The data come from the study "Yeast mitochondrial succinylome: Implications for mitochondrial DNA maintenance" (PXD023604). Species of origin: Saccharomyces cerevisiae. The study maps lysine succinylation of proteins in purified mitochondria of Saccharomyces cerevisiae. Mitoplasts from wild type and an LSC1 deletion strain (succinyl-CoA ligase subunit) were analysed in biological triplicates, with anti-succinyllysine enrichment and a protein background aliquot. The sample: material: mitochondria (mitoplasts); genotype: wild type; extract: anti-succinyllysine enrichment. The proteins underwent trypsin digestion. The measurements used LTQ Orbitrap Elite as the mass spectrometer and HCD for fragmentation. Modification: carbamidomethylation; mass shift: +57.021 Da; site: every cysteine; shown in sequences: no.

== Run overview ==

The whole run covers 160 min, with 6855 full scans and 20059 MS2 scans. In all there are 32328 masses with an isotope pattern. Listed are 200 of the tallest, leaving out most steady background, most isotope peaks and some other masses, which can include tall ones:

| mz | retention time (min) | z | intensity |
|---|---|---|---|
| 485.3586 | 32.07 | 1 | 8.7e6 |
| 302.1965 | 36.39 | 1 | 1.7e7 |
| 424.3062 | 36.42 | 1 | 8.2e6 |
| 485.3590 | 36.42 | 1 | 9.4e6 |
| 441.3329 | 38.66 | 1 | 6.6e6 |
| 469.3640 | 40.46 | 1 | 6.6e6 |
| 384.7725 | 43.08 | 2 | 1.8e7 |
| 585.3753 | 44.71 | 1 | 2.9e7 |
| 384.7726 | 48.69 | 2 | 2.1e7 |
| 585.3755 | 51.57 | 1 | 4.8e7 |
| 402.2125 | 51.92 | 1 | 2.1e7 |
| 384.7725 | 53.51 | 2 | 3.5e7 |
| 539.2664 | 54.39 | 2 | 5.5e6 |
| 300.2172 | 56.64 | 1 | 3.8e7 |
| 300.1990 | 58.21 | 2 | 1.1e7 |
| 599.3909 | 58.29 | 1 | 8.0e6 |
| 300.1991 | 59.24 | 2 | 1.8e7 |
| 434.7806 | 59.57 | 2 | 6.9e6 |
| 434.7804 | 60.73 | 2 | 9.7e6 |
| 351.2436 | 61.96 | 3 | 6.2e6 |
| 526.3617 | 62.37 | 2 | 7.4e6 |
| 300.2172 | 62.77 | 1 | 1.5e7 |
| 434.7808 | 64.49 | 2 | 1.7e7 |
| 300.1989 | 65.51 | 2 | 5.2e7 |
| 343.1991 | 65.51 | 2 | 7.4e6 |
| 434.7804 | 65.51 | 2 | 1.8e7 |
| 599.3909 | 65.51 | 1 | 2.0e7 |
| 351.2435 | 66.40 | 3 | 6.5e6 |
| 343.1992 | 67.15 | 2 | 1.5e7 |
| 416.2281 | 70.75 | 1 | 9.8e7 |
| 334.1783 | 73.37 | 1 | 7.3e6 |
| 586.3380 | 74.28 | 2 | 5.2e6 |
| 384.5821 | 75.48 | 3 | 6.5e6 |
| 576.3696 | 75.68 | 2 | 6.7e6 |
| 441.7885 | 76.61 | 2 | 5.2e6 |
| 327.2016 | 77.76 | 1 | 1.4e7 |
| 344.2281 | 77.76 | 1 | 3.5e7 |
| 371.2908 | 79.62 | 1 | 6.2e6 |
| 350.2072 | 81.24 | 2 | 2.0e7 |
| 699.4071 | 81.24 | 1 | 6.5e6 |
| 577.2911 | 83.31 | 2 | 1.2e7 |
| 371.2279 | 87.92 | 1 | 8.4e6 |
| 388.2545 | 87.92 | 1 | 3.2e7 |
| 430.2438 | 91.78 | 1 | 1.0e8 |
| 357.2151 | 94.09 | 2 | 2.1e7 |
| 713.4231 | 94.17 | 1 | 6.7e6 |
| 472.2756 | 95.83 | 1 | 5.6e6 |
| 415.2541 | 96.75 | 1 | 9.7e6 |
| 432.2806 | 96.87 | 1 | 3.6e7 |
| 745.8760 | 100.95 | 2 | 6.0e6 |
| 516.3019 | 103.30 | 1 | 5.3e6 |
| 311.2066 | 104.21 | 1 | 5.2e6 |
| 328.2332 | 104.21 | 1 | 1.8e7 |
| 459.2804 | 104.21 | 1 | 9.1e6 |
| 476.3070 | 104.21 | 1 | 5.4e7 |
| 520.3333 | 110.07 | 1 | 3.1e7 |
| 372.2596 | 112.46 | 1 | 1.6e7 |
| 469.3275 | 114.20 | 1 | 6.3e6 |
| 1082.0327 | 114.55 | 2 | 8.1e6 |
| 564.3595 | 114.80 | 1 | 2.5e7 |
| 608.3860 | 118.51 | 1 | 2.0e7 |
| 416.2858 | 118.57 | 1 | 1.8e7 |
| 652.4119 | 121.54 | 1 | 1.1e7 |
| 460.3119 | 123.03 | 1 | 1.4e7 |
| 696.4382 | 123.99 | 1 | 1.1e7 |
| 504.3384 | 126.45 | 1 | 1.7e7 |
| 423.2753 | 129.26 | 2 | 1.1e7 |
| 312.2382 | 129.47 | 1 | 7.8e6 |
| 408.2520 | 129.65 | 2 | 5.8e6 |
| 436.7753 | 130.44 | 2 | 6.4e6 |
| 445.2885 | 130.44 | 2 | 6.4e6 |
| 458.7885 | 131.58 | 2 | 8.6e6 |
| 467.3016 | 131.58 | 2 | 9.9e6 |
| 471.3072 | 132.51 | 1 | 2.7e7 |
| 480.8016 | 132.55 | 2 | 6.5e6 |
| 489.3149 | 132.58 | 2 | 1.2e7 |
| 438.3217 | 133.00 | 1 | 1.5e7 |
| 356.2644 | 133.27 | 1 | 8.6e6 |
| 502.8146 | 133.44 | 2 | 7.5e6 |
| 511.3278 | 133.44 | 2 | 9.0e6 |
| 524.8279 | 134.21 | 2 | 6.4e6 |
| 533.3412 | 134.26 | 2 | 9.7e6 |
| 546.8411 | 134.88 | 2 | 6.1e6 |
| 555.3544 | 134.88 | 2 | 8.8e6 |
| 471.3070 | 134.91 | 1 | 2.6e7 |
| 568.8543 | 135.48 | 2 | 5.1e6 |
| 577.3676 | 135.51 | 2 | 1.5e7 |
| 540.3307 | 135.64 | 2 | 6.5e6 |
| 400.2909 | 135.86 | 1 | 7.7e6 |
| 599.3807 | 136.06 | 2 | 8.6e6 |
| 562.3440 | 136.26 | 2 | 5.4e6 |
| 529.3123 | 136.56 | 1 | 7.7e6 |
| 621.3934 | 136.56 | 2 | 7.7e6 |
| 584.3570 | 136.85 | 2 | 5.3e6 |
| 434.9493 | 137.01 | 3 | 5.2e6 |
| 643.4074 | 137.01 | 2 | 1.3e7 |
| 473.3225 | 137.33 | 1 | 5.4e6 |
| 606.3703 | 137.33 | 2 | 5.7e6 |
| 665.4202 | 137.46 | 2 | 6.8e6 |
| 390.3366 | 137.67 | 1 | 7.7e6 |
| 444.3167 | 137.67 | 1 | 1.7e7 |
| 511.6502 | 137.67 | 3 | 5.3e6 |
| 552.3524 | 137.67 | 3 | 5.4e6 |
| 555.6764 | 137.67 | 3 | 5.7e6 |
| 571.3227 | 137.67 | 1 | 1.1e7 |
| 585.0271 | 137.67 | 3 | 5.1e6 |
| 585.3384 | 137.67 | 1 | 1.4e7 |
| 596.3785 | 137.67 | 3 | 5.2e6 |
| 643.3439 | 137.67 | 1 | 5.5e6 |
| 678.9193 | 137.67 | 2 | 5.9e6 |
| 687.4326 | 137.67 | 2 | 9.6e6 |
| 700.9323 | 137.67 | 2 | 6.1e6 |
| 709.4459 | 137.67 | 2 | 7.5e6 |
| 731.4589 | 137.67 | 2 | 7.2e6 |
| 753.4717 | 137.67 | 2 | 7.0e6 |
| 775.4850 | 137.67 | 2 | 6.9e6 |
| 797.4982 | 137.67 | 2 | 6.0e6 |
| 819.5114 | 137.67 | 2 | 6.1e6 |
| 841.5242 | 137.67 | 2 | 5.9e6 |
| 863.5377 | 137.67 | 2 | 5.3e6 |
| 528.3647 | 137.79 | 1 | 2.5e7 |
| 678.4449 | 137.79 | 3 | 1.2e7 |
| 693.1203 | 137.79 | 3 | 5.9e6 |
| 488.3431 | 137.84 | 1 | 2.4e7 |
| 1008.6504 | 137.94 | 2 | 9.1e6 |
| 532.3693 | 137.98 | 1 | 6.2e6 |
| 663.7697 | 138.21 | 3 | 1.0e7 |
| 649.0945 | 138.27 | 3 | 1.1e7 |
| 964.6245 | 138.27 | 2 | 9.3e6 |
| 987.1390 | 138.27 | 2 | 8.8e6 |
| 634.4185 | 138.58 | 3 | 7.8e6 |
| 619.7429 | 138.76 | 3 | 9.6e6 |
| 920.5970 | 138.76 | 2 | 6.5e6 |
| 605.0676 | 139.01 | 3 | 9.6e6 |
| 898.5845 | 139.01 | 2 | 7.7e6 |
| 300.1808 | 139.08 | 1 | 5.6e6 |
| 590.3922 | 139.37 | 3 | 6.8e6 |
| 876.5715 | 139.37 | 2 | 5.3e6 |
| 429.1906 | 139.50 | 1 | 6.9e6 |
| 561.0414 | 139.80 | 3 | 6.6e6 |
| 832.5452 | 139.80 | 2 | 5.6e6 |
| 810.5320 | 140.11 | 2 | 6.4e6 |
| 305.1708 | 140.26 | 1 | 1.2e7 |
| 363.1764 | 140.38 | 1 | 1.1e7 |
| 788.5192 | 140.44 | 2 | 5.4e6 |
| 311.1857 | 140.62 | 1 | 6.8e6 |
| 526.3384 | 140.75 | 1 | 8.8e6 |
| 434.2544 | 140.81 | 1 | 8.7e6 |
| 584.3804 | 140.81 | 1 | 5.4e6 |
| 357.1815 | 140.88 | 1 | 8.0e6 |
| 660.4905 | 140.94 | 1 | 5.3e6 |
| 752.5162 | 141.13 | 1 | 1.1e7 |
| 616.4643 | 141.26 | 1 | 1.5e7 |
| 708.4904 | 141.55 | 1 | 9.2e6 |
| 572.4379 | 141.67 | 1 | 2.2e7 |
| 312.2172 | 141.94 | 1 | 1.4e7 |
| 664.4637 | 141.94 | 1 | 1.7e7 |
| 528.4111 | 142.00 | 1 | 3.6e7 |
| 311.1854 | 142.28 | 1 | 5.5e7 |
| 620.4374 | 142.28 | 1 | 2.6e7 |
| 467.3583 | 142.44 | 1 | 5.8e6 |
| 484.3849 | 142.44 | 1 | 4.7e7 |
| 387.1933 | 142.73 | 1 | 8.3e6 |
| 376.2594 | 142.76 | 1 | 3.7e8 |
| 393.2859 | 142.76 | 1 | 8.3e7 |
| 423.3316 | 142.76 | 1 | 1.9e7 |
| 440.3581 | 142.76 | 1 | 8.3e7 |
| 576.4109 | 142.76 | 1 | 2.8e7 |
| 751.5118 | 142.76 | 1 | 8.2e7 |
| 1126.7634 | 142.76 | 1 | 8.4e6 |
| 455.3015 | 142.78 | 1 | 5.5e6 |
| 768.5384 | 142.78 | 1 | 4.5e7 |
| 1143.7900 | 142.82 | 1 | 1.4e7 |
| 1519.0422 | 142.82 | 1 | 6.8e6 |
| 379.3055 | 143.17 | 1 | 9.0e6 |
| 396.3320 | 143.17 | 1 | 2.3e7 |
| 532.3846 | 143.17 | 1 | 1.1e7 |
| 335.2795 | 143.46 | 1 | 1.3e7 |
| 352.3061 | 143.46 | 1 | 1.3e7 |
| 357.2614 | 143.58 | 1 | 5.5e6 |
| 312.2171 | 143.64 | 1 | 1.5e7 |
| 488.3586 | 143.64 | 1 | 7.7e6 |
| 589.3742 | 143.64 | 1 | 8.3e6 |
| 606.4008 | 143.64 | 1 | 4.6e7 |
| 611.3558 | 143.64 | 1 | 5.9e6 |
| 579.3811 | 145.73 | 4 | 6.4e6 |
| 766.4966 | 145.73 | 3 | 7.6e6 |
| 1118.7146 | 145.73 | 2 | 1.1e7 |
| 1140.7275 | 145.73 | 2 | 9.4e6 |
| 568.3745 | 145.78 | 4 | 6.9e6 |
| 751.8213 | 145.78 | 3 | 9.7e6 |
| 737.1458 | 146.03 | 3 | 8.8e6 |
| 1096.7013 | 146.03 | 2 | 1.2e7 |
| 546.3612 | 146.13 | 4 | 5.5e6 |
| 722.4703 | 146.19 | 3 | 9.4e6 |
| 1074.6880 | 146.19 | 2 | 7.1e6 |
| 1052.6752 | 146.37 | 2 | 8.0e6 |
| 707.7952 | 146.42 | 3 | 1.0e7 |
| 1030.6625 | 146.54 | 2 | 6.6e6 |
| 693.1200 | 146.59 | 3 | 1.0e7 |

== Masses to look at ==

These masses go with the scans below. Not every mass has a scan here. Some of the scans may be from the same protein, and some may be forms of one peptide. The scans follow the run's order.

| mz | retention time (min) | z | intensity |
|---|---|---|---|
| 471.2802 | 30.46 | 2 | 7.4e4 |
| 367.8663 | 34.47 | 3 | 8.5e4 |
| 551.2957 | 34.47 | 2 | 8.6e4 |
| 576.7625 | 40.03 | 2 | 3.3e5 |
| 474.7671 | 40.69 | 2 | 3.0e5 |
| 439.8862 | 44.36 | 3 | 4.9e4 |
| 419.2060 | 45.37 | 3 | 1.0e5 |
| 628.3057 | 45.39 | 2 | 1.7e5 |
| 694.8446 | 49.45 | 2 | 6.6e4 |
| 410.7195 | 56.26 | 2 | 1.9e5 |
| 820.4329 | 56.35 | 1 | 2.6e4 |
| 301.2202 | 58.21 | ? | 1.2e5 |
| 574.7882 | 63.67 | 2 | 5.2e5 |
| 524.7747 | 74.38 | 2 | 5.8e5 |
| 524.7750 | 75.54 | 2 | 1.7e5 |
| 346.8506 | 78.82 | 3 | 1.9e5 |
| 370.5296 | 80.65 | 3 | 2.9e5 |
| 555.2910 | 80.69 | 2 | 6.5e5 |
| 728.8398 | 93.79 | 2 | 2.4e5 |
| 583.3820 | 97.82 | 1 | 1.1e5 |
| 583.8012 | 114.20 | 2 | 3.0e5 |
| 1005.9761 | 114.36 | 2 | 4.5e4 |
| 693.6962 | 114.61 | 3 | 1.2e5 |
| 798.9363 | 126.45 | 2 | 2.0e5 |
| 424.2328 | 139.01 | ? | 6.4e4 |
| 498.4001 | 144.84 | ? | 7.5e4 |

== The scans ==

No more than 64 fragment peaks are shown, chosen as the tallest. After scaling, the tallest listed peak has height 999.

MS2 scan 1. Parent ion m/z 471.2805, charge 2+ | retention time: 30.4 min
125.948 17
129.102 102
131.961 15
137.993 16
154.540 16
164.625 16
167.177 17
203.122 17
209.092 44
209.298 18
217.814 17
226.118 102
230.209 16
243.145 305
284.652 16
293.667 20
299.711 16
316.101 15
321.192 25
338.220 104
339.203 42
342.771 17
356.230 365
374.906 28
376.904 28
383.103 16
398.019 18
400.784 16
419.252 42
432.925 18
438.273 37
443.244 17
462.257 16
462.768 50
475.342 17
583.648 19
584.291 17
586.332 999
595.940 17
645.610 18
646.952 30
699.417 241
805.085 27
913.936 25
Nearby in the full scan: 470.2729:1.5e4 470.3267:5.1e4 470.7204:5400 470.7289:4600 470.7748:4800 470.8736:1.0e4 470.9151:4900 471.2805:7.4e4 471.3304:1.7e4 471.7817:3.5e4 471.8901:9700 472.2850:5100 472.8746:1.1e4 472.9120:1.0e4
Assigned peaks: {"586.33": "y5", "293.67": "y5 2+", "699.42": "y6 +I", "243.15": "b2 +NK", "356.23": "b3 +I", "226.12": "b2-NH3", "338.22": "b3-H2O", "339.20": "b3-NH3", "462.77": "prec-NH3 2+"}
Call: NKIPVSQR (very weak)

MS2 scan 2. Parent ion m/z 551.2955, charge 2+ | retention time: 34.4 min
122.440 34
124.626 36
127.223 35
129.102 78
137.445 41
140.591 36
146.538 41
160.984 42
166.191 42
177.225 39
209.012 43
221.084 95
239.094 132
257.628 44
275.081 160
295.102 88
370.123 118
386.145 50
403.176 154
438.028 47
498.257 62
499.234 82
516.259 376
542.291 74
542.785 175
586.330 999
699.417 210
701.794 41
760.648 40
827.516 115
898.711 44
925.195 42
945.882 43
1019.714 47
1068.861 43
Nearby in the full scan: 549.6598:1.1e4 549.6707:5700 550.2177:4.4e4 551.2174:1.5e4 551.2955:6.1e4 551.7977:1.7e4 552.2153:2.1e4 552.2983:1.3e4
Assigned peaks: {"586.33": "y5", "699.42": "y6 +I", "827.52": "y7 +K", "275.08": "b2 +CN", "403.18": "b3 +K", "516.26": "b4 +I", "386.15": "b3-NH3", "499.23": "b4-NH3", "542.29": "prec-H2O 2+", "542.79": "prec-NH3 2+"}
Call: CNKIPVSQR (strong)

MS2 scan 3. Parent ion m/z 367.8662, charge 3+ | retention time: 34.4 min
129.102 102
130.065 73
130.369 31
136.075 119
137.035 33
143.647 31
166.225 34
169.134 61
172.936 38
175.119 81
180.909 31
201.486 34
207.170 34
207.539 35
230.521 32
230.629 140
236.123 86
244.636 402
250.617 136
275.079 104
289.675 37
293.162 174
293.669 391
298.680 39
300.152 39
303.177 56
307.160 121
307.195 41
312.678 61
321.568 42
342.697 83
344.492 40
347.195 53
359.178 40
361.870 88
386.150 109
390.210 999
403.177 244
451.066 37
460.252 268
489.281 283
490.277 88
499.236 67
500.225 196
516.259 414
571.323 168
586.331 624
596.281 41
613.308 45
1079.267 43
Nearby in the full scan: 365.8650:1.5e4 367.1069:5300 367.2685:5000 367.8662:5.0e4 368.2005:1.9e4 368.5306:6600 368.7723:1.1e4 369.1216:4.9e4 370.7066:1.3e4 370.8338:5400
Same neutral mass as scan 2, at another charge and at about the same time. Recurring here: scan 2's b2, b3, b4 and y5.
Assigned peaks: {"175.12": "y1 +R", "303.18": "y2 +Q", "390.21": "y3 +S", "489.28": "y4 +V", "586.33": "y5 +P", "293.67": "y5 2+", "275.08": "b2 +CN", "403.18": "b3 +K", "516.26": "b4 +I", "613.31": "b5 +P", "307.16": "b5 2+", "386.15": "b3-NH3", "499.24": "b4-NH3", "596.28": "b5-NH3"}
Call: CNKIPVSQR (very strong)

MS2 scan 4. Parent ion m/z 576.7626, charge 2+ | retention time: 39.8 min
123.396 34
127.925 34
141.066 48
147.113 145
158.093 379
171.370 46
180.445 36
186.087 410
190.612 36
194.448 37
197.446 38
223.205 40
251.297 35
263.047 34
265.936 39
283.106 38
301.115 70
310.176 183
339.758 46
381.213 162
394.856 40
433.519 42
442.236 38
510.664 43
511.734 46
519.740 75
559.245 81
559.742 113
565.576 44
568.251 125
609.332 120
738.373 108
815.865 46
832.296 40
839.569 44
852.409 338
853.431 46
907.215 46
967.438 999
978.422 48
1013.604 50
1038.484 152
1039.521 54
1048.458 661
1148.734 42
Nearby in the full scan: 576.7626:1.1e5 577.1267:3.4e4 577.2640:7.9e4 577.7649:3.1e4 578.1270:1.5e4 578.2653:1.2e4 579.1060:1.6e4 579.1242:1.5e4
Assigned peaks: {"147.11": "y1 +K", "310.18": "y2 +Y", "381.21": "y3 +A", "738.37": "y5 +EK[Succinyl]", "852.41": "y6 +N", "967.44": "y7 +D", "519.74": "y8 2+ +A", "186.09": "b2 +NA", "301.12": "b3 +D", "283.11": "b3-H2O", "158.09": "a2", "568.25": "prec-NH3 2+"}
Call: NADNEK[Succinyl]AYK (very strong)

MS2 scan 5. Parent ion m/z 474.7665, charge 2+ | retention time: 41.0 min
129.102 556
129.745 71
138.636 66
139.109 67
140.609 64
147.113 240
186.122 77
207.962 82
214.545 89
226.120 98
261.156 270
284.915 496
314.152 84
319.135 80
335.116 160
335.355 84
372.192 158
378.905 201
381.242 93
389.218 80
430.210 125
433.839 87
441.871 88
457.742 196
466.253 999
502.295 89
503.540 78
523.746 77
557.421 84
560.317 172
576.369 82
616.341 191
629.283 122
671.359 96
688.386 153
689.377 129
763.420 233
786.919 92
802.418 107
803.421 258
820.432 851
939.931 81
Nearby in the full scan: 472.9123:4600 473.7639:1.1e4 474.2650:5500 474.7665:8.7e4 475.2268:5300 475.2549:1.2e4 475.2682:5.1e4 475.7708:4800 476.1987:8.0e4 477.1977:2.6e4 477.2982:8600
Assigned peaks: {"147.11": "y1 +K", "261.16": "y2 +N", "389.22": "y3 +Q", "502.30": "y4 +L", "616.34": "y5 +N", "763.42": "y6 +F", "820.43": "y7 +G", "186.12": "b2 +KG", "560.32": "b5 +FNL", "688.39": "b6 +Q", "802.42": "b7 +N", "129.10": "y1-H2O", "372.19": "y3-NH3", "430.21": "b4-NH3", "671.36": "b6-NH3", "466.25": "prec-NH3 2+"}
Call: KGFNLQNK (very strong)

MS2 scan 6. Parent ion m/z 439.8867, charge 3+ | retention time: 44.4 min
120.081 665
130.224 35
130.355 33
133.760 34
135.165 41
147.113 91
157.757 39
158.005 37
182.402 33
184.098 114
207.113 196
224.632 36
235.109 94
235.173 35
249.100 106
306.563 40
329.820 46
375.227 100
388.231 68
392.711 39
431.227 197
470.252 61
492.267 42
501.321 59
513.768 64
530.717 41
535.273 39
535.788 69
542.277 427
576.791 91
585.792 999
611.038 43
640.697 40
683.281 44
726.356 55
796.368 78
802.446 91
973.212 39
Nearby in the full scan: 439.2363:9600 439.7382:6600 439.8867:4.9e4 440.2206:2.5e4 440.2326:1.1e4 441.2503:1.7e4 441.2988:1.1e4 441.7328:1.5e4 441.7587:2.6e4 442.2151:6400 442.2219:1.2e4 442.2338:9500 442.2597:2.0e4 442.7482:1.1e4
Assigned peaks: {"147.11": "y1 +K", "375.23": "y2 +K[Succinyl]", "470.25": "y7 2+", "513.77": "y8 2+ +S", "542.28": "y9 2+ +G", "585.79": "y10 2+ +S", "235.11": "b2 +FS", "392.71": "y6-H2O 2+", "576.79": "y10-H2O 2+", "207.11": "a2", "120.08": "imm. F"}
Call: FSGSHQDAIK[Succinyl]K (moderate); alternatively FSGSHQDAIKK[Succinyl] (very weak)

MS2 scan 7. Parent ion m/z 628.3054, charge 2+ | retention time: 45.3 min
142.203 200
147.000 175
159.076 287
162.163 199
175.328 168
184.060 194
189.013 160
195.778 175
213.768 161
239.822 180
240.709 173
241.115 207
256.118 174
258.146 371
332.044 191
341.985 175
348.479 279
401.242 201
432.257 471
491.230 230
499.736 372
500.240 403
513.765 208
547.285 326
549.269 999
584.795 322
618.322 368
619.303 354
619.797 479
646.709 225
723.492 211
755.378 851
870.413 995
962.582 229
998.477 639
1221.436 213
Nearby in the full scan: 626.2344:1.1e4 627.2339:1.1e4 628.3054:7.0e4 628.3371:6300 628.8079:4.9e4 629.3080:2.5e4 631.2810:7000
Assigned peaks: {"432.26": "y4", "547.29": "y5 +D", "618.32": "y6 +A", "755.38": "y7 +H", "870.41": "y8 +D", "998.48": "y9 +Q", "499.74": "y9 2+", "549.27": "y10 2+ +V", "584.80": "y11 2+ +A", "159.08": "b2 +SA", "258.15": "b3 +V", "491.23": "y9-NH3 2+", "619.30": "prec-H2O 2+", "619.80": "prec-NH3 2+", "500.24": "y9 2+ isotope"}
Call: SAVQDHADSLGR (very strong)

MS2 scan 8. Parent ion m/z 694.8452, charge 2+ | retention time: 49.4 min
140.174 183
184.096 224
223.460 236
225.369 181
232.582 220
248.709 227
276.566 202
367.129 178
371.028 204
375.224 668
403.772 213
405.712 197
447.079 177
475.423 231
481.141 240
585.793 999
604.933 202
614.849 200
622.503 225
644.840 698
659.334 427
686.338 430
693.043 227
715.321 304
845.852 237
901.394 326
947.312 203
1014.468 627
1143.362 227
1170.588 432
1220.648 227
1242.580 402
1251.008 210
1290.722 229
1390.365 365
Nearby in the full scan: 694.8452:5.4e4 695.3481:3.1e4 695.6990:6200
Assigned peaks: {"375.22": "y2 +K[Succinyl]K", "1170.59": "y10", "585.79": "y10 2+", "659.33": "y11 2+ +F", "715.32": "b7", "901.39": "b9 +DA", "1014.47": "b10 +I", "1242.58": "b11 +K[Succinyl]", "686.34": "prec-NH3 2+"}
Call: AFSGSHQDAIK[Succinyl]K (weak); alternatively AFSGSHQDAIKK[Succinyl] (very weak)

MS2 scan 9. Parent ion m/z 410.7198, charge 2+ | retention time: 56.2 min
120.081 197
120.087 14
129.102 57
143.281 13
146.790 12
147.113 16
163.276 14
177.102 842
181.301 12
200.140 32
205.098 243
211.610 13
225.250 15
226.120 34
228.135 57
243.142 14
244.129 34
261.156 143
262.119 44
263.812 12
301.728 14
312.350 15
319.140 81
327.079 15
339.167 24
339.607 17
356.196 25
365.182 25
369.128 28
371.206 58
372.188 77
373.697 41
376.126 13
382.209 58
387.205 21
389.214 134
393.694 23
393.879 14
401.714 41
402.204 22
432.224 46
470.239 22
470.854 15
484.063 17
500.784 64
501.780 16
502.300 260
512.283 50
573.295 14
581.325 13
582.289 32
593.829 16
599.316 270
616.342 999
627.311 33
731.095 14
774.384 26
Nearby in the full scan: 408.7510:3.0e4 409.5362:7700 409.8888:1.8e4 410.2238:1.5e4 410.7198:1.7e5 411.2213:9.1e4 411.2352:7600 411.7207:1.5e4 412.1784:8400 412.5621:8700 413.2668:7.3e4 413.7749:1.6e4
Against scan 5, the neutral mass is about 128.09 Da lighter. Shared peaks include that scan's y1, y2, y3, y4 and y5. Shifted by that mass: that scan's b5 to 432.22 (b4 here).
Assigned peaks: {"147.11": "y1 +K", "261.16": "y2 +N", "389.21": "y3 +Q", "502.30": "y4 +L", "616.34": "y5 +N", "382.21": "y6 2+ +F", "205.10": "b2 +GF", "319.14": "b3 +N", "432.22": "b4 +L", "129.10": "y1-H2O", "244.13": "y2-NH3", "371.21": "y3-H2O", "372.19": "y3-NH3", "243.14": "y4-NH3 2+", "599.32": "y5-NH3", "373.70": "y6-NH3 2+", "177.10": "a2", "401.71": "prec-H2O 2+", "402.20": "prec-NH3 2+", "200.14": "internal NL-CO", "228.14": "internal NL", "262.12": "internal FN", "356.20": "internal NLQ", "470.24": "internal NLQN", "120.08": "imm. F"}
Call: GFNLQNK (very strong)

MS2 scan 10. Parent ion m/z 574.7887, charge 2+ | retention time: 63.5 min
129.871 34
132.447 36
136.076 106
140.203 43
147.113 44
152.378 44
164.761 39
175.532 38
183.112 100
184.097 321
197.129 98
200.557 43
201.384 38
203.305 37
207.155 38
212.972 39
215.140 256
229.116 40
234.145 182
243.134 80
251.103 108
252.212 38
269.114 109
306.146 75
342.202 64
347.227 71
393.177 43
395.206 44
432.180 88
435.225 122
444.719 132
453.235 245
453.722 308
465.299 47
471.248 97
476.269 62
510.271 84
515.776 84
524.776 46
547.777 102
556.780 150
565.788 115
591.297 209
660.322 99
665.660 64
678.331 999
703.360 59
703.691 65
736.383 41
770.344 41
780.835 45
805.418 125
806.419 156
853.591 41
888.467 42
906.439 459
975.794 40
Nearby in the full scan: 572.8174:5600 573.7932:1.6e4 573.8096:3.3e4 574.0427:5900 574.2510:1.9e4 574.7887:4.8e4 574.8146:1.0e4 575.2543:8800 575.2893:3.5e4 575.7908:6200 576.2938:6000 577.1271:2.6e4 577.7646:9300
Assigned peaks: {"147.11": "y1 +K", "234.15": "y2 +S", "347.23": "y3 +I", "476.27": "y4 +E", "591.30": "y5 +D", "678.33": "y6 +S", "906.44": "y7 +K[Succinyl]", "453.72": "y7 2+", "510.27": "y8 2+ +L", "243.13": "b2 +EL", "471.25": "b3 +K[Succinyl]", "660.32": "y6-H2O", "444.72": "y7-H2O 2+", "453.24": "b3-H2O", "215.14": "a2", "565.79": "prec-H2O 2+", "342.20": "internal LK[Succinyl]"}
Call: ELK[Succinyl]SDEISK (very strong)

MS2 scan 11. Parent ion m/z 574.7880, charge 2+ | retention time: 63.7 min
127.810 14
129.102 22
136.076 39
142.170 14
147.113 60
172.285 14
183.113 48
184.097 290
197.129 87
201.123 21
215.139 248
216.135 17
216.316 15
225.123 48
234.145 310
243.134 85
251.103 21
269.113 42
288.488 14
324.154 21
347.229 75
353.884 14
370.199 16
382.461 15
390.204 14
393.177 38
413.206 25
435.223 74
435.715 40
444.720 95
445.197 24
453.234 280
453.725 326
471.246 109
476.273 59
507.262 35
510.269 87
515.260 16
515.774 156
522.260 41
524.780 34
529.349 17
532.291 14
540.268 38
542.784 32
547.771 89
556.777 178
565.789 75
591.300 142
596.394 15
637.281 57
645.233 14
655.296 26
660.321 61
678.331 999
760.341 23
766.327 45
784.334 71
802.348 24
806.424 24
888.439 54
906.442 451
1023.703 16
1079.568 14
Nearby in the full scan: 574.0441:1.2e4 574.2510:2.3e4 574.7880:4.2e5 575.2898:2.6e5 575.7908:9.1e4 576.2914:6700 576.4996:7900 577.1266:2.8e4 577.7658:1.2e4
Same precursor as scan 10 and at about the same time. Recurring here: that scan's y2, y3, y4, y5, y6, y7, y7 2+ and y8 2+.
Assigned peaks: {"147.11": "y1 +K", "234.15": "y2 +S", "347.23": "y3 +I", "476.27": "y4 +E", "591.30": "y5 +D", "678.33": "y6 +S", "906.44": "y7 +K[Succinyl]", "453.73": "y7 2+", "510.27": "y8 2+ +L", "243.13": "b2 +EL", "471.25": "b3 +K[Succinyl]", "802.35": "b6 +SDE", "129.10": "y1-H2O", "216.14": "y2-H2O", "660.32": "y6-H2O", "888.44": "y7-H2O", "444.72": "y7-H2O 2+", "225.12": "b2-H2O", "453.23": "b3-H2O", "540.27": "b4-H2O", "655.30": "b5-H2O", "784.33": "b6-H2O", "215.14": "a2", "565.79": "prec-H2O 2+", "183.11": "internal IS-H2O", "201.12": "internal IS", "445.20": "internal SDEI"}
Call: ELK[Succinyl]SDEISK (very strong)

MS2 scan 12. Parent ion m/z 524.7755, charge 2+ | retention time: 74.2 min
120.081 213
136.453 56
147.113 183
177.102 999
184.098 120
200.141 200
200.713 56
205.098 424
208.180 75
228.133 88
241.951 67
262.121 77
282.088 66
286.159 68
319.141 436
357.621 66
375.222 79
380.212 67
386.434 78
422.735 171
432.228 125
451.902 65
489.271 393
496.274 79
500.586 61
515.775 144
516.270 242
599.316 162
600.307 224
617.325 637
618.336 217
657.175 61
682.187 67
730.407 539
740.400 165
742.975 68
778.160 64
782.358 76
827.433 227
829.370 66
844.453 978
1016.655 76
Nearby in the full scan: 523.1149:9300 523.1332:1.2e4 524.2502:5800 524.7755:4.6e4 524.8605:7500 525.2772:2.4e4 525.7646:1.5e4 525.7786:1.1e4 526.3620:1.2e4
Against scan 9, the neutral mass is about 228.11 Da heavier. Shared peaks include that scan's b2, b3, b4 and y1. Moved by the same mass: scan 9's y2 to 489.27 (y3 here), y3 to 617.33 (y4 here), y4 to 730.41 (y5 here), y5 to 844.45 (y6 here).
Assigned peaks: {"147.11": "y1 +K", "375.22": "y2 +K[Succinyl]", "489.27": "y3 +N", "617.33": "y4 +Q", "730.41": "y5 +L", "844.45": "y6 +N", "422.74": "y6 2+", "205.10": "b2 +GF", "319.14": "b3 +N", "432.23": "b4 +L", "599.32": "y4-H2O", "600.31": "y4-NH3", "827.43": "y6-NH3", "177.10": "a2", "515.78": "prec-H2O 2+", "516.27": "prec-NH3 2+", "200.14": "internal NL-CO", "228.13": "internal NL", "262.12": "internal FN", "120.08": "imm. F"}
Call: GFNLQNK[Succinyl]K (moderate); alternatively GFNLQNKK[Succinyl] (very weak)

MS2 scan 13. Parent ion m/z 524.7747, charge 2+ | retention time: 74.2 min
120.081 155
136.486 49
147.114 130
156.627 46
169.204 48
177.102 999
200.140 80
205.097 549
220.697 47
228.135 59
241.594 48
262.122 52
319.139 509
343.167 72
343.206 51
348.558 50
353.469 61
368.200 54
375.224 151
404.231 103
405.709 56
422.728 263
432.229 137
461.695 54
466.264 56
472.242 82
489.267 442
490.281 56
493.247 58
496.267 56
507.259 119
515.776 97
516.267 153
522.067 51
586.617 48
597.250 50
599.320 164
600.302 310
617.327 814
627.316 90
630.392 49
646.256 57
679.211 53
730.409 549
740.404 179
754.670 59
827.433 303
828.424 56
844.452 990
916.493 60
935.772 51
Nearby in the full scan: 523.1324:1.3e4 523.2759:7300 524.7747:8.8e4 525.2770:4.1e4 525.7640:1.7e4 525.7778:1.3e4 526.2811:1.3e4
Relative to scan 9, this peptide measures about 228.11 Da heavier. The peaks in common include that scan's b2, b3, b4 and y1. Moved by the same mass, divided by the ion's charge: that scan's y2 to 489.27 (y3 here), y3 to 617.33 (y4 here), y4 to 730.41 (y5 here), y5 to 844.45 (y6 here), y6 2+ to 496.27 (y7 2+ here).
Assigned peaks: {"147.11": "y1 +K", "375.22": "y2 +K[Succinyl]", "489.27": "y3 +N", "617.33": "y4 +Q", "730.41": "y5 +L", "844.45": "y6 +N", "422.73": "y6 2+", "496.27": "y7 2+ +F", "205.10": "b2 +GF", "319.14": "b3 +N", "432.23": "b4 +L", "472.24": "y3-NH3", "600.30": "y4-NH3", "827.43": "y6-NH3", "177.10": "a2", "404.23": "a4", "515.78": "prec-H2O 2+", "516.27": "prec-NH3 2+", "200.14": "internal NL-CO", "228.14": "internal NL", "120.08": "imm. F"}
Call: GFNLQNK[Succinyl]K (moderate); alternatively GFNLQNKK[Succinyl] (very weak)

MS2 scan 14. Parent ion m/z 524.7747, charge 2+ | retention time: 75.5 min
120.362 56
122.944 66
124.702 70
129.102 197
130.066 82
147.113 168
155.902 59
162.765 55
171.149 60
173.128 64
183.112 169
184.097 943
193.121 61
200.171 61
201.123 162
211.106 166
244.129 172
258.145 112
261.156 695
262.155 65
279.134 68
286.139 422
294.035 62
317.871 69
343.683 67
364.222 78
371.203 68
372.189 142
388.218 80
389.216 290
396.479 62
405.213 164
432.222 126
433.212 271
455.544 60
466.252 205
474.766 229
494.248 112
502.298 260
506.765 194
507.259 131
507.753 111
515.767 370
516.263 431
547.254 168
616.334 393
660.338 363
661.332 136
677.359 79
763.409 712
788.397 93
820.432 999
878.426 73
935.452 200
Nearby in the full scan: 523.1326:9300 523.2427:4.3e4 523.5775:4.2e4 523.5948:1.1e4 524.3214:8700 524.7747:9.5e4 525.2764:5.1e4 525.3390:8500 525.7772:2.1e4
Compared with scan 5, this peptide measures about 100.02 Da heavier. The peaks in common include scan 5's y1, y2, y3, y4, y5, y6 and y7. Shifted by that mass: scan 5's b2 to 286.14, b5 to 660.34, b6 to 788.40.
Assigned peaks: {"147.11": "y1 +K", "261.16": "y2 +N", "389.22": "y3 +Q", "502.30": "y4 +L", "616.33": "y5 +N", "763.41": "y6 +F", "820.43": "y7 +G", "286.14": "b2 +K[Succinyl]G", "433.21": "b3 +F", "547.25": "b4 +N", "660.34": "b5 +L", "788.40": "b6 +Q", "129.10": "y1-H2O", "244.13": "y2-NH3", "371.20": "y3-H2O", "372.19": "y3-NH3", "201.12": "a1", "258.15": "a2", "405.21": "a3", "515.77": "prec-H2O 2+", "516.26": "prec-NH3 2+", "432.22": "internal GFNL"}
Call: K[Succinyl]GFNLQNK (very strong)

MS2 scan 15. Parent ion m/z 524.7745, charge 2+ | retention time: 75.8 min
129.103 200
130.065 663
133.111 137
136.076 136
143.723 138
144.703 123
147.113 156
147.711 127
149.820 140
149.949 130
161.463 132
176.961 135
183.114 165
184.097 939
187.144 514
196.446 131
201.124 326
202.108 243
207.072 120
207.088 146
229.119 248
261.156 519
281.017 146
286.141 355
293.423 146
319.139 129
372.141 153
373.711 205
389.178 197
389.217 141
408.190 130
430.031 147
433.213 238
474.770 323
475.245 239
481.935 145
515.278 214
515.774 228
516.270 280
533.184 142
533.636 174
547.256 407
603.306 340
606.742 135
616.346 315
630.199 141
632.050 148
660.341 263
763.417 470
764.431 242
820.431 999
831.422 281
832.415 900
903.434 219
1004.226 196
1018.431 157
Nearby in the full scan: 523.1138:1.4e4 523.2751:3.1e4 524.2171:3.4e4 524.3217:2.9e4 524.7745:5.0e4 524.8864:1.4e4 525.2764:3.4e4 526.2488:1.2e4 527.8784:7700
Same precursor as scan 14 and at about the same time. Shared peaks include scan 14's b4, b5, y1, y2, y3, y5, y6 and y7.
Assigned peaks: {"147.11": "y1 +K", "261.16": "y2 +N", "389.22": "y3 +Q", "616.35": "y5 +NL", "763.42": "y6 +F", "820.43": "y7 +G", "286.14": "b2 +K[Succinyl]G", "433.21": "b3 +F", "547.26": "b4 +N", "660.34": "b5 +L", "129.10": "y1-H2O", "201.12": "a1", "515.77": "prec-H2O 2+", "516.27": "prec-NH3 2+"}
Call: K[Succinyl]GFNLQNK (very strong)

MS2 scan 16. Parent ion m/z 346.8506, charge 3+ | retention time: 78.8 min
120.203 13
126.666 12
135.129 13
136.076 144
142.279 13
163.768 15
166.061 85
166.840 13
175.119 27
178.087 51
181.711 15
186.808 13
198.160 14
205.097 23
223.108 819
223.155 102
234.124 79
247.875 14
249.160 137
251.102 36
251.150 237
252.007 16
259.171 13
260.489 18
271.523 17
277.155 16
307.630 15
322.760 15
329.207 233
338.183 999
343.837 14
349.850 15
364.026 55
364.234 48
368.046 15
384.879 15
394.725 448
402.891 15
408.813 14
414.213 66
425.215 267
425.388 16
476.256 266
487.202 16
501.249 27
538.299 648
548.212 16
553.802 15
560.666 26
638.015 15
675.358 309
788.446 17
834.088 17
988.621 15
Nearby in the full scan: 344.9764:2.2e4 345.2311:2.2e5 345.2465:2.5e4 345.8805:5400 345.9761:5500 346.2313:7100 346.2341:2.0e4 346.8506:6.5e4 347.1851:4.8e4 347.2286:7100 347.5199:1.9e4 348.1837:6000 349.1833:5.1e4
Assigned peaks: {"175.12": "y1 +R", "338.18": "y2 +Y", "425.22": "y3 +S", "538.30": "y4 +L", "675.36": "y5 +H", "788.45": "y6 +I", "394.73": "y6 2+", "476.26": "y7 2+ +Y", "251.10": "b2 +SY", "501.25": "b4 +IH", "223.11": "a2", "223.16": "internal IH-CO", "249.16": "internal YI-CO", "251.15": "internal IH", "277.16": "internal YI", "364.23": "internal IHL", "414.21": "internal YIH", "136.08": "imm. Y"}
Call: SYIHLSYR (very strong)

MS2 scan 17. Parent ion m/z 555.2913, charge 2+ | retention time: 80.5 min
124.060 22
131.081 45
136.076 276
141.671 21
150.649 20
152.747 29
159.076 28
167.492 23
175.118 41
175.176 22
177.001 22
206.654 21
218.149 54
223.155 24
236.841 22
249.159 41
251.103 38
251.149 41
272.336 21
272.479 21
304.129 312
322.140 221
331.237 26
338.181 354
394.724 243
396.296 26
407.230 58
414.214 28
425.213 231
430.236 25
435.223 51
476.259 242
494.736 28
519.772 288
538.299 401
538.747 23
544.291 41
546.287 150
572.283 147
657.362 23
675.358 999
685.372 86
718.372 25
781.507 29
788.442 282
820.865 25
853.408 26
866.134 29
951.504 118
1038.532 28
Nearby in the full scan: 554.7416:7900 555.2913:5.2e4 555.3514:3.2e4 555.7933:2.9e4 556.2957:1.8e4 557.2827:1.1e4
Compared with scan 16, this peptide measures about 71.04 Da heavier. Recurring here: that scan's y1, y2, y3, y4, y5, y6, y6 2+ and y7 2+. Moved by the same mass: that scan's b2 to 322.14 (b3 here), b4 to 572.28 (b5 here).
Assigned peaks: {"175.12": "y1 +R", "338.18": "y2 +Y", "425.21": "y3 +S", "538.30": "y4 +L", "675.36": "y5 +H", "788.44": "y6 +I", "394.72": "y6 2+", "951.50": "y7 +Y", "476.26": "y7 2+", "1038.53": "y8 +S", "519.77": "y8 2+", "159.08": "b2 +AS", "322.14": "b3 +Y", "435.22": "b4 +I", "572.28": "b5 +H", "685.37": "b6 +L", "304.13": "b3-H2O", "131.08": "a2", "407.23": "a4", "544.29": "a5", "546.29": "prec-H2O 2+", "223.16": "internal IH-CO", "251.10": "internal SY", "251.15": "internal IH", "414.21": "internal YIH", "136.08": "imm. Y"}
Call: ASYIHLSYR (very strong)

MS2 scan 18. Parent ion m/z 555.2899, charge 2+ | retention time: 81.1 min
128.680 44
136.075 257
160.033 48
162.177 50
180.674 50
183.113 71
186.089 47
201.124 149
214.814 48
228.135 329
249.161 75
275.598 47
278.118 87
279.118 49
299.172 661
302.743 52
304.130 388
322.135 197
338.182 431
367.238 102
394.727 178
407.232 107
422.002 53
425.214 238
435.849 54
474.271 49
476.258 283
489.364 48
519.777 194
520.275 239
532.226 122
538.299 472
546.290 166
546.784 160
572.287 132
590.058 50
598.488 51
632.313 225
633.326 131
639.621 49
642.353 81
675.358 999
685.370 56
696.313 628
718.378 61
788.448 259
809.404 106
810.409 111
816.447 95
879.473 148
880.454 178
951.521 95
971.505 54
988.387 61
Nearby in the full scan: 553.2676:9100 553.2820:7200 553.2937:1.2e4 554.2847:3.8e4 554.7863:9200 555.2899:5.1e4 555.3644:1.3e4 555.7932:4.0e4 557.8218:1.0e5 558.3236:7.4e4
The same precursor as scan 17. Shared peaks include scan 17's y3, y4, y5, y6, y6 2+, y7, y7 2+ and y8 2+.
Assigned peaks: {"338.18": "y2 +YR", "425.21": "y3 +S", "538.30": "y4 +L", "675.36": "y5 +H", "788.45": "y6 +I", "394.73": "y6 2+", "951.52": "y7 +Y", "476.26": "y7 2+", "519.78": "y8 2+ +S", "322.14": "b3 +ASY", "572.29": "b5 +IH", "685.37": "b6 +L", "304.13": "b3-H2O", "546.29": "prec-H2O 2+", "546.78": "prec-NH3 2+", "183.11": "internal LS-H2O", "201.12": "internal LS", "136.08": "imm. Y", "520.28": "y8 2+ isotope"}
Call: ASYIHLSYR (very strong)

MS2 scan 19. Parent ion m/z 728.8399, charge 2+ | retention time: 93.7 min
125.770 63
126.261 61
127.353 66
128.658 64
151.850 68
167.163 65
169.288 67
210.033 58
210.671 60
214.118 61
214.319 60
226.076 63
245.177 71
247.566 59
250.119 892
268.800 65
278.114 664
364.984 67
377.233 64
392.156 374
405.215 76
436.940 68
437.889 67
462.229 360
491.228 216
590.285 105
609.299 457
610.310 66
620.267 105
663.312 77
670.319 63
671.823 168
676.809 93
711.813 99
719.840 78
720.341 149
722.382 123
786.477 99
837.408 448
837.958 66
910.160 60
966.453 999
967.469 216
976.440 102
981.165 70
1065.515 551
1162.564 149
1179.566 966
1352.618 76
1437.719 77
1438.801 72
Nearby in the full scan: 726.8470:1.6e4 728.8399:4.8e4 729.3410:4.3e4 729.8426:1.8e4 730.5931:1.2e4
Assigned peaks: {"462.23": "y4", "609.30": "y5 +F", "837.41": "y6 +K[Succinyl]", "966.45": "y7 +E", "1065.52": "y8 +V", "1179.57": "y9 +N", "590.29": "y9 2+", "671.82": "y10 2+ +Y", "278.11": "b2 +NY", "392.16": "b3 +N", "491.23": "b4 +V", "620.27": "b5 +E", "663.31": "y10-NH3 2+", "250.12": "a2", "719.84": "prec-H2O 2+", "214.12": "internal NV"}
Call: NYNVEK[Succinyl]FGTER (strong)

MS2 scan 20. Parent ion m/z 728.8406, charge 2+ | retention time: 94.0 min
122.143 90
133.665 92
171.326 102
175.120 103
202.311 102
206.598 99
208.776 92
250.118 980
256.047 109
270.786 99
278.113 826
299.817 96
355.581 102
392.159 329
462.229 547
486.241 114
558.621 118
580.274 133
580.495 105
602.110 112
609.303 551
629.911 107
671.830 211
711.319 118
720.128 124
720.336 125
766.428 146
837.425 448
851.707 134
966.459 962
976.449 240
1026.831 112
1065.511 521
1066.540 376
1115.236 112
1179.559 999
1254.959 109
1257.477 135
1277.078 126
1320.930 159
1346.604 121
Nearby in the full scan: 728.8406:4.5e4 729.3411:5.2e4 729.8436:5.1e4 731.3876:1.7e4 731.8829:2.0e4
The same precursor as scan 19 and at about the same time. Recurring here: scan 19's b3, y4, y5, y6, y7, y8, y9 and y10 2+.
Assigned peaks: {"175.12": "y1 +R", "462.23": "y4 +GTE", "609.30": "y5 +F", "837.43": "y6 +K[Succinyl]", "966.46": "y7 +E", "1065.51": "y8 +V", "1179.56": "y9 +N", "671.83": "y10 2+ +Y", "278.11": "b2 +NY", "392.16": "b3 +N", "250.12": "a2", "720.34": "prec-NH3 2+"}
Call: NYNVEK[Succinyl]FGTER (strong)

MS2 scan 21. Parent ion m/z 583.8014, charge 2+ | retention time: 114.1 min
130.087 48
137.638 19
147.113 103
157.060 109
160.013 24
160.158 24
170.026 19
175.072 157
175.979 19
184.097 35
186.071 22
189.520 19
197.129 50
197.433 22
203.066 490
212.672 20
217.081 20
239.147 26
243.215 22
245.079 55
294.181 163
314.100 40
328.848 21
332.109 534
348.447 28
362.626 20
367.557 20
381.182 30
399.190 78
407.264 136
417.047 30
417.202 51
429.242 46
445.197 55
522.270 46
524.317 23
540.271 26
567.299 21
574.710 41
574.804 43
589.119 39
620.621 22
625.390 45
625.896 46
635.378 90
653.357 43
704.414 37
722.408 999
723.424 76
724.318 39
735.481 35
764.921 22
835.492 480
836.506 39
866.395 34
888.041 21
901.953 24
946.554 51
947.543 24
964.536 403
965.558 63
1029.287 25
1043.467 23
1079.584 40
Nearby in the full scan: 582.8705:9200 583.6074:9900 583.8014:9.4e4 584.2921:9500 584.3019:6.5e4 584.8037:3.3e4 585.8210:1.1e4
Assigned peaks: {"147.11": "y1 +K", "294.18": "y2 +F", "407.26": "y3 +L", "635.38": "y4 +K[Succinyl]", "722.41": "y5 +S", "835.49": "y6 +I", "964.54": "y7 +E", "203.07": "b2 +SD", "332.11": "b3 +E", "445.20": "b4 +I", "130.09": "y1-NH3", "314.10": "b3-H2O", "175.07": "a2", "217.08": "internal DE-CO", "245.08": "internal DE"}
Call: SDEISK[Succinyl]LFK (very strong)

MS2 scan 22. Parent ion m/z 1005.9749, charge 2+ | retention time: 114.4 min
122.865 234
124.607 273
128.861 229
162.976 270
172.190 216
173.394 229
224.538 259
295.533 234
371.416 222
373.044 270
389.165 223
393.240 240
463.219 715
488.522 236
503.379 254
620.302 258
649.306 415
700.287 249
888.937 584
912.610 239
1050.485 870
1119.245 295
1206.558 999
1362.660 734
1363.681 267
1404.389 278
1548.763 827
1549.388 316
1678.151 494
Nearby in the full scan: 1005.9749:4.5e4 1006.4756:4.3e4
Assigned peaks: {"620.30": "y6", "1050.49": "y10", "1206.56": "y12 +GV", "1362.66": "y14 +GV", "1548.76": "y15 +W", "888.94": "y16 2+ +K[Succinyl]", "463.22": "b3 +AYK[Succinyl]", "649.31": "b4 +W"}
Call: AYK[Succinyl]WGVGVSEDVGDSSVR (strong)

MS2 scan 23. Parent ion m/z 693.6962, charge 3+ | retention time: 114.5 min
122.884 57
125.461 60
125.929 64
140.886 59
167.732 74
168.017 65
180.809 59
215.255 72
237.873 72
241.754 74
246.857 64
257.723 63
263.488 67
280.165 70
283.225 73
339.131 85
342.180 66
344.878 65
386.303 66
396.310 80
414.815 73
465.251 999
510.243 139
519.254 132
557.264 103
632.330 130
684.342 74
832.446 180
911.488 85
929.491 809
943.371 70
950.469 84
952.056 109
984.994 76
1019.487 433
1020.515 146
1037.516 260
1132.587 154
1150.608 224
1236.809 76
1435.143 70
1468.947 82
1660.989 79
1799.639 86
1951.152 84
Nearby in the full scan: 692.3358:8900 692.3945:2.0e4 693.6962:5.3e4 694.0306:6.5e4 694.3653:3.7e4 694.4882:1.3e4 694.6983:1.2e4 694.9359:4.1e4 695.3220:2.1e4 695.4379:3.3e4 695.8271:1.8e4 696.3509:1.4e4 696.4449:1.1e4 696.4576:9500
Assigned peaks: {"632.33": "y6", "832.45": "y8 +SL", "929.49": "y9 +P", "465.25": "y9 2+", "342.18": "b3 +NNI", "950.47": "b9", "1037.52": "b10 +S", "519.25": "b10 2+", "1150.61": "b11 +I", "911.49": "y9-H2O", "1019.49": "b10-H2O", "510.24": "b10-H2O 2+", "1132.59": "b11-H2O"}
Call: NNIIHSGDVSIPSLAEVEGK (strong)

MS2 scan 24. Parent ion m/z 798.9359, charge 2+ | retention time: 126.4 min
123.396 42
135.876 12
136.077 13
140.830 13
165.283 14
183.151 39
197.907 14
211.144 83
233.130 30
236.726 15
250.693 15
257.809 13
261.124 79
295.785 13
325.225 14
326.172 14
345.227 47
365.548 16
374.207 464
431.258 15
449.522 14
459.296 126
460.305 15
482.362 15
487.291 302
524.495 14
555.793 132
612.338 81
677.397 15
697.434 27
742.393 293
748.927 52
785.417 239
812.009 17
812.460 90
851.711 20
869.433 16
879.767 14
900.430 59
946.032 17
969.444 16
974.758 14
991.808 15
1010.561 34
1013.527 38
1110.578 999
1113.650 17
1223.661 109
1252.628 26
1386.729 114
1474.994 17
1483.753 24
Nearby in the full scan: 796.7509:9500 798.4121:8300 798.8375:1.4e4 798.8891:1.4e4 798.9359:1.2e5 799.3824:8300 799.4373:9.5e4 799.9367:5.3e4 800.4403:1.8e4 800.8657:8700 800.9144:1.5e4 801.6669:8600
Assigned peaks: {"345.23": "y3 +IGR", "785.42": "y6 +PK[Succinyl]D", "1013.53": "y8 +LD", "1110.58": "y9 +P", "555.79": "y9 2+", "1223.66": "y10 +L", "612.34": "y10 2+", "1386.73": "y11 +Y", "742.39": "y12 2+ +P", "211.14": "b2 +IP", "374.21": "b3 +Y", "487.29": "b4 +L", "697.43": "b6 +PL", "812.46": "b7 +D", "183.15": "a2", "459.30": "a4", "233.13": "internal PY-CO", "261.12": "internal PY", "326.17": "internal PK[Succinyl]", "136.08": "imm. Y"}
Call: IPYLPLDPK[Succinyl]DIGR (very strong)

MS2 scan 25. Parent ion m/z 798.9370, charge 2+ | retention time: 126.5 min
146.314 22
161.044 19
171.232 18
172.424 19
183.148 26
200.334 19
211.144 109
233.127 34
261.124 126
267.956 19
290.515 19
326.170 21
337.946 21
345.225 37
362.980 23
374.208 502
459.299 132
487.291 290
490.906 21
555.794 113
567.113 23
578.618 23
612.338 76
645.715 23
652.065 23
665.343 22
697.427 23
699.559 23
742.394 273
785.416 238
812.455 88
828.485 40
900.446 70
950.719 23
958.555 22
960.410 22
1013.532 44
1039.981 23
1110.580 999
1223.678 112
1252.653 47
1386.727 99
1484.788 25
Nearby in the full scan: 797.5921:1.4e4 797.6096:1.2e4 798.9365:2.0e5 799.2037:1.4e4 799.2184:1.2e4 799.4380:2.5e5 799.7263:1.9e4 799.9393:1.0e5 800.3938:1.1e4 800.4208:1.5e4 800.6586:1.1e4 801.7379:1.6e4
The same precursor as scan 24 and at about the same time. Shared peaks include that scan's y3, y6, y8, y9, y9 2+, y10 2+, y11 and y12 2+.
Assigned peaks: {"345.23": "y3 +IGR", "785.42": "y6 +PK[Succinyl]D", "900.45": "y7 +D", "1013.53": "y8 +L", "1110.58": "y9 +P", "555.79": "y9 2+", "612.34": "y10 2+ +L", "1386.73": "y11 +Y", "742.39": "y12 2+ +P", "211.14": "b2 +IP", "374.21": "b3 +Y", "487.29": "b4 +L", "697.43": "b6 +PL", "812.46": "b7 +D", "1252.65": "b10 +PK[Succinyl]D", "183.15": "a2", "459.30": "a4", "233.13": "internal PY-CO", "261.12": "internal PY", "326.17": "internal PK[Succinyl]"}
Call: IPYLPLDPK[Succinyl]DIGR (very strong)

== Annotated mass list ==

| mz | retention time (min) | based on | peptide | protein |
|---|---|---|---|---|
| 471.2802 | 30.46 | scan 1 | NKIPVSQR (only a guess) | LEU4, if the peptide is right |
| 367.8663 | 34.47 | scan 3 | CNKIPVSQR | LEU4 |
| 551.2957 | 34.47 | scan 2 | CNKIPVSQR | LEU4 |
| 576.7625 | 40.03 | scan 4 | NADNEK[Succinyl]AYK | LEU4 |
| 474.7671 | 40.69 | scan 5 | KGFNLQNK | LEU4 |
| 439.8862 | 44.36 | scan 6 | FSGSHQDAIK[Succinyl]K (site uncertain) | LEU4 (or a close relative) |
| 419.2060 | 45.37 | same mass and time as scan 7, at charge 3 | SAVQDHADSLGR | LEU4 |
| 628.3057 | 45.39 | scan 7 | SAVQDHADSLGR | LEU4 |
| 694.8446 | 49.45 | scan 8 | AFSGSHQDAIK[Succinyl]K (site uncertain) | LEU4 (or a close relative) |
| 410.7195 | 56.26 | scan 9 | GFNLQNK | LEU4 |
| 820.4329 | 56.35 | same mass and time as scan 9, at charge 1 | GFNLQNK | LEU4 |
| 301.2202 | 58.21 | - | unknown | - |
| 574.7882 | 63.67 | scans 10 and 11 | ELK[Succinyl]SDEISK | LEU4 |
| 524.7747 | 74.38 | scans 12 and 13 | GFNLQNK[Succinyl]K (site uncertain) | LEU4 |
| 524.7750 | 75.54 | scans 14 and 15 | K[Succinyl]GFNLQNK | LEU4 |
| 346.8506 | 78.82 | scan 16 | SYIHLSYR | LEU4 |
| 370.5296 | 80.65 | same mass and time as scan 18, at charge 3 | ASYIHLSYR | LEU4 |
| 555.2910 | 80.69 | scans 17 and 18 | ASYIHLSYR | LEU4 |
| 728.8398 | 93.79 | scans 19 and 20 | NYNVEK[Succinyl]FGTER | LEU4 |
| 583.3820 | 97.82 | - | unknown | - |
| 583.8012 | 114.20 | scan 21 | SDEISK[Succinyl]LFK | LEU4 |
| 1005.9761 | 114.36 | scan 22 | AYK[Succinyl]WGVGVSEDVGDSSVR | LEU4 |
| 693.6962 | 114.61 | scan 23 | NNIIHSGDVSIPSLAEVEGK | LEU4 |
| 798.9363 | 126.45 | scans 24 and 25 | IPYLPLDPK[Succinyl]DIGR | LEU4 (or a close relative) |
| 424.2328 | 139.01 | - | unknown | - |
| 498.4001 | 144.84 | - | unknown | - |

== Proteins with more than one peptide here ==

- Scans 2, 3, 4, 5, 6, 7, 8, 9, 10, 11, 12, 13, 14, 15, 16, 17, 18, 19, 20, 21, 22, 23, 24 and 25: 16 peptides of 2-isopropylmalate synthase (LEU4, P06208). These scans cover residues 345-353, 364-383, 393-405, 444-467, 484-494, 552-560, 562-585 and 592-611 of its 619 residues. 3 of the peptides could also come from a close relative. Scan 1 may belong here too.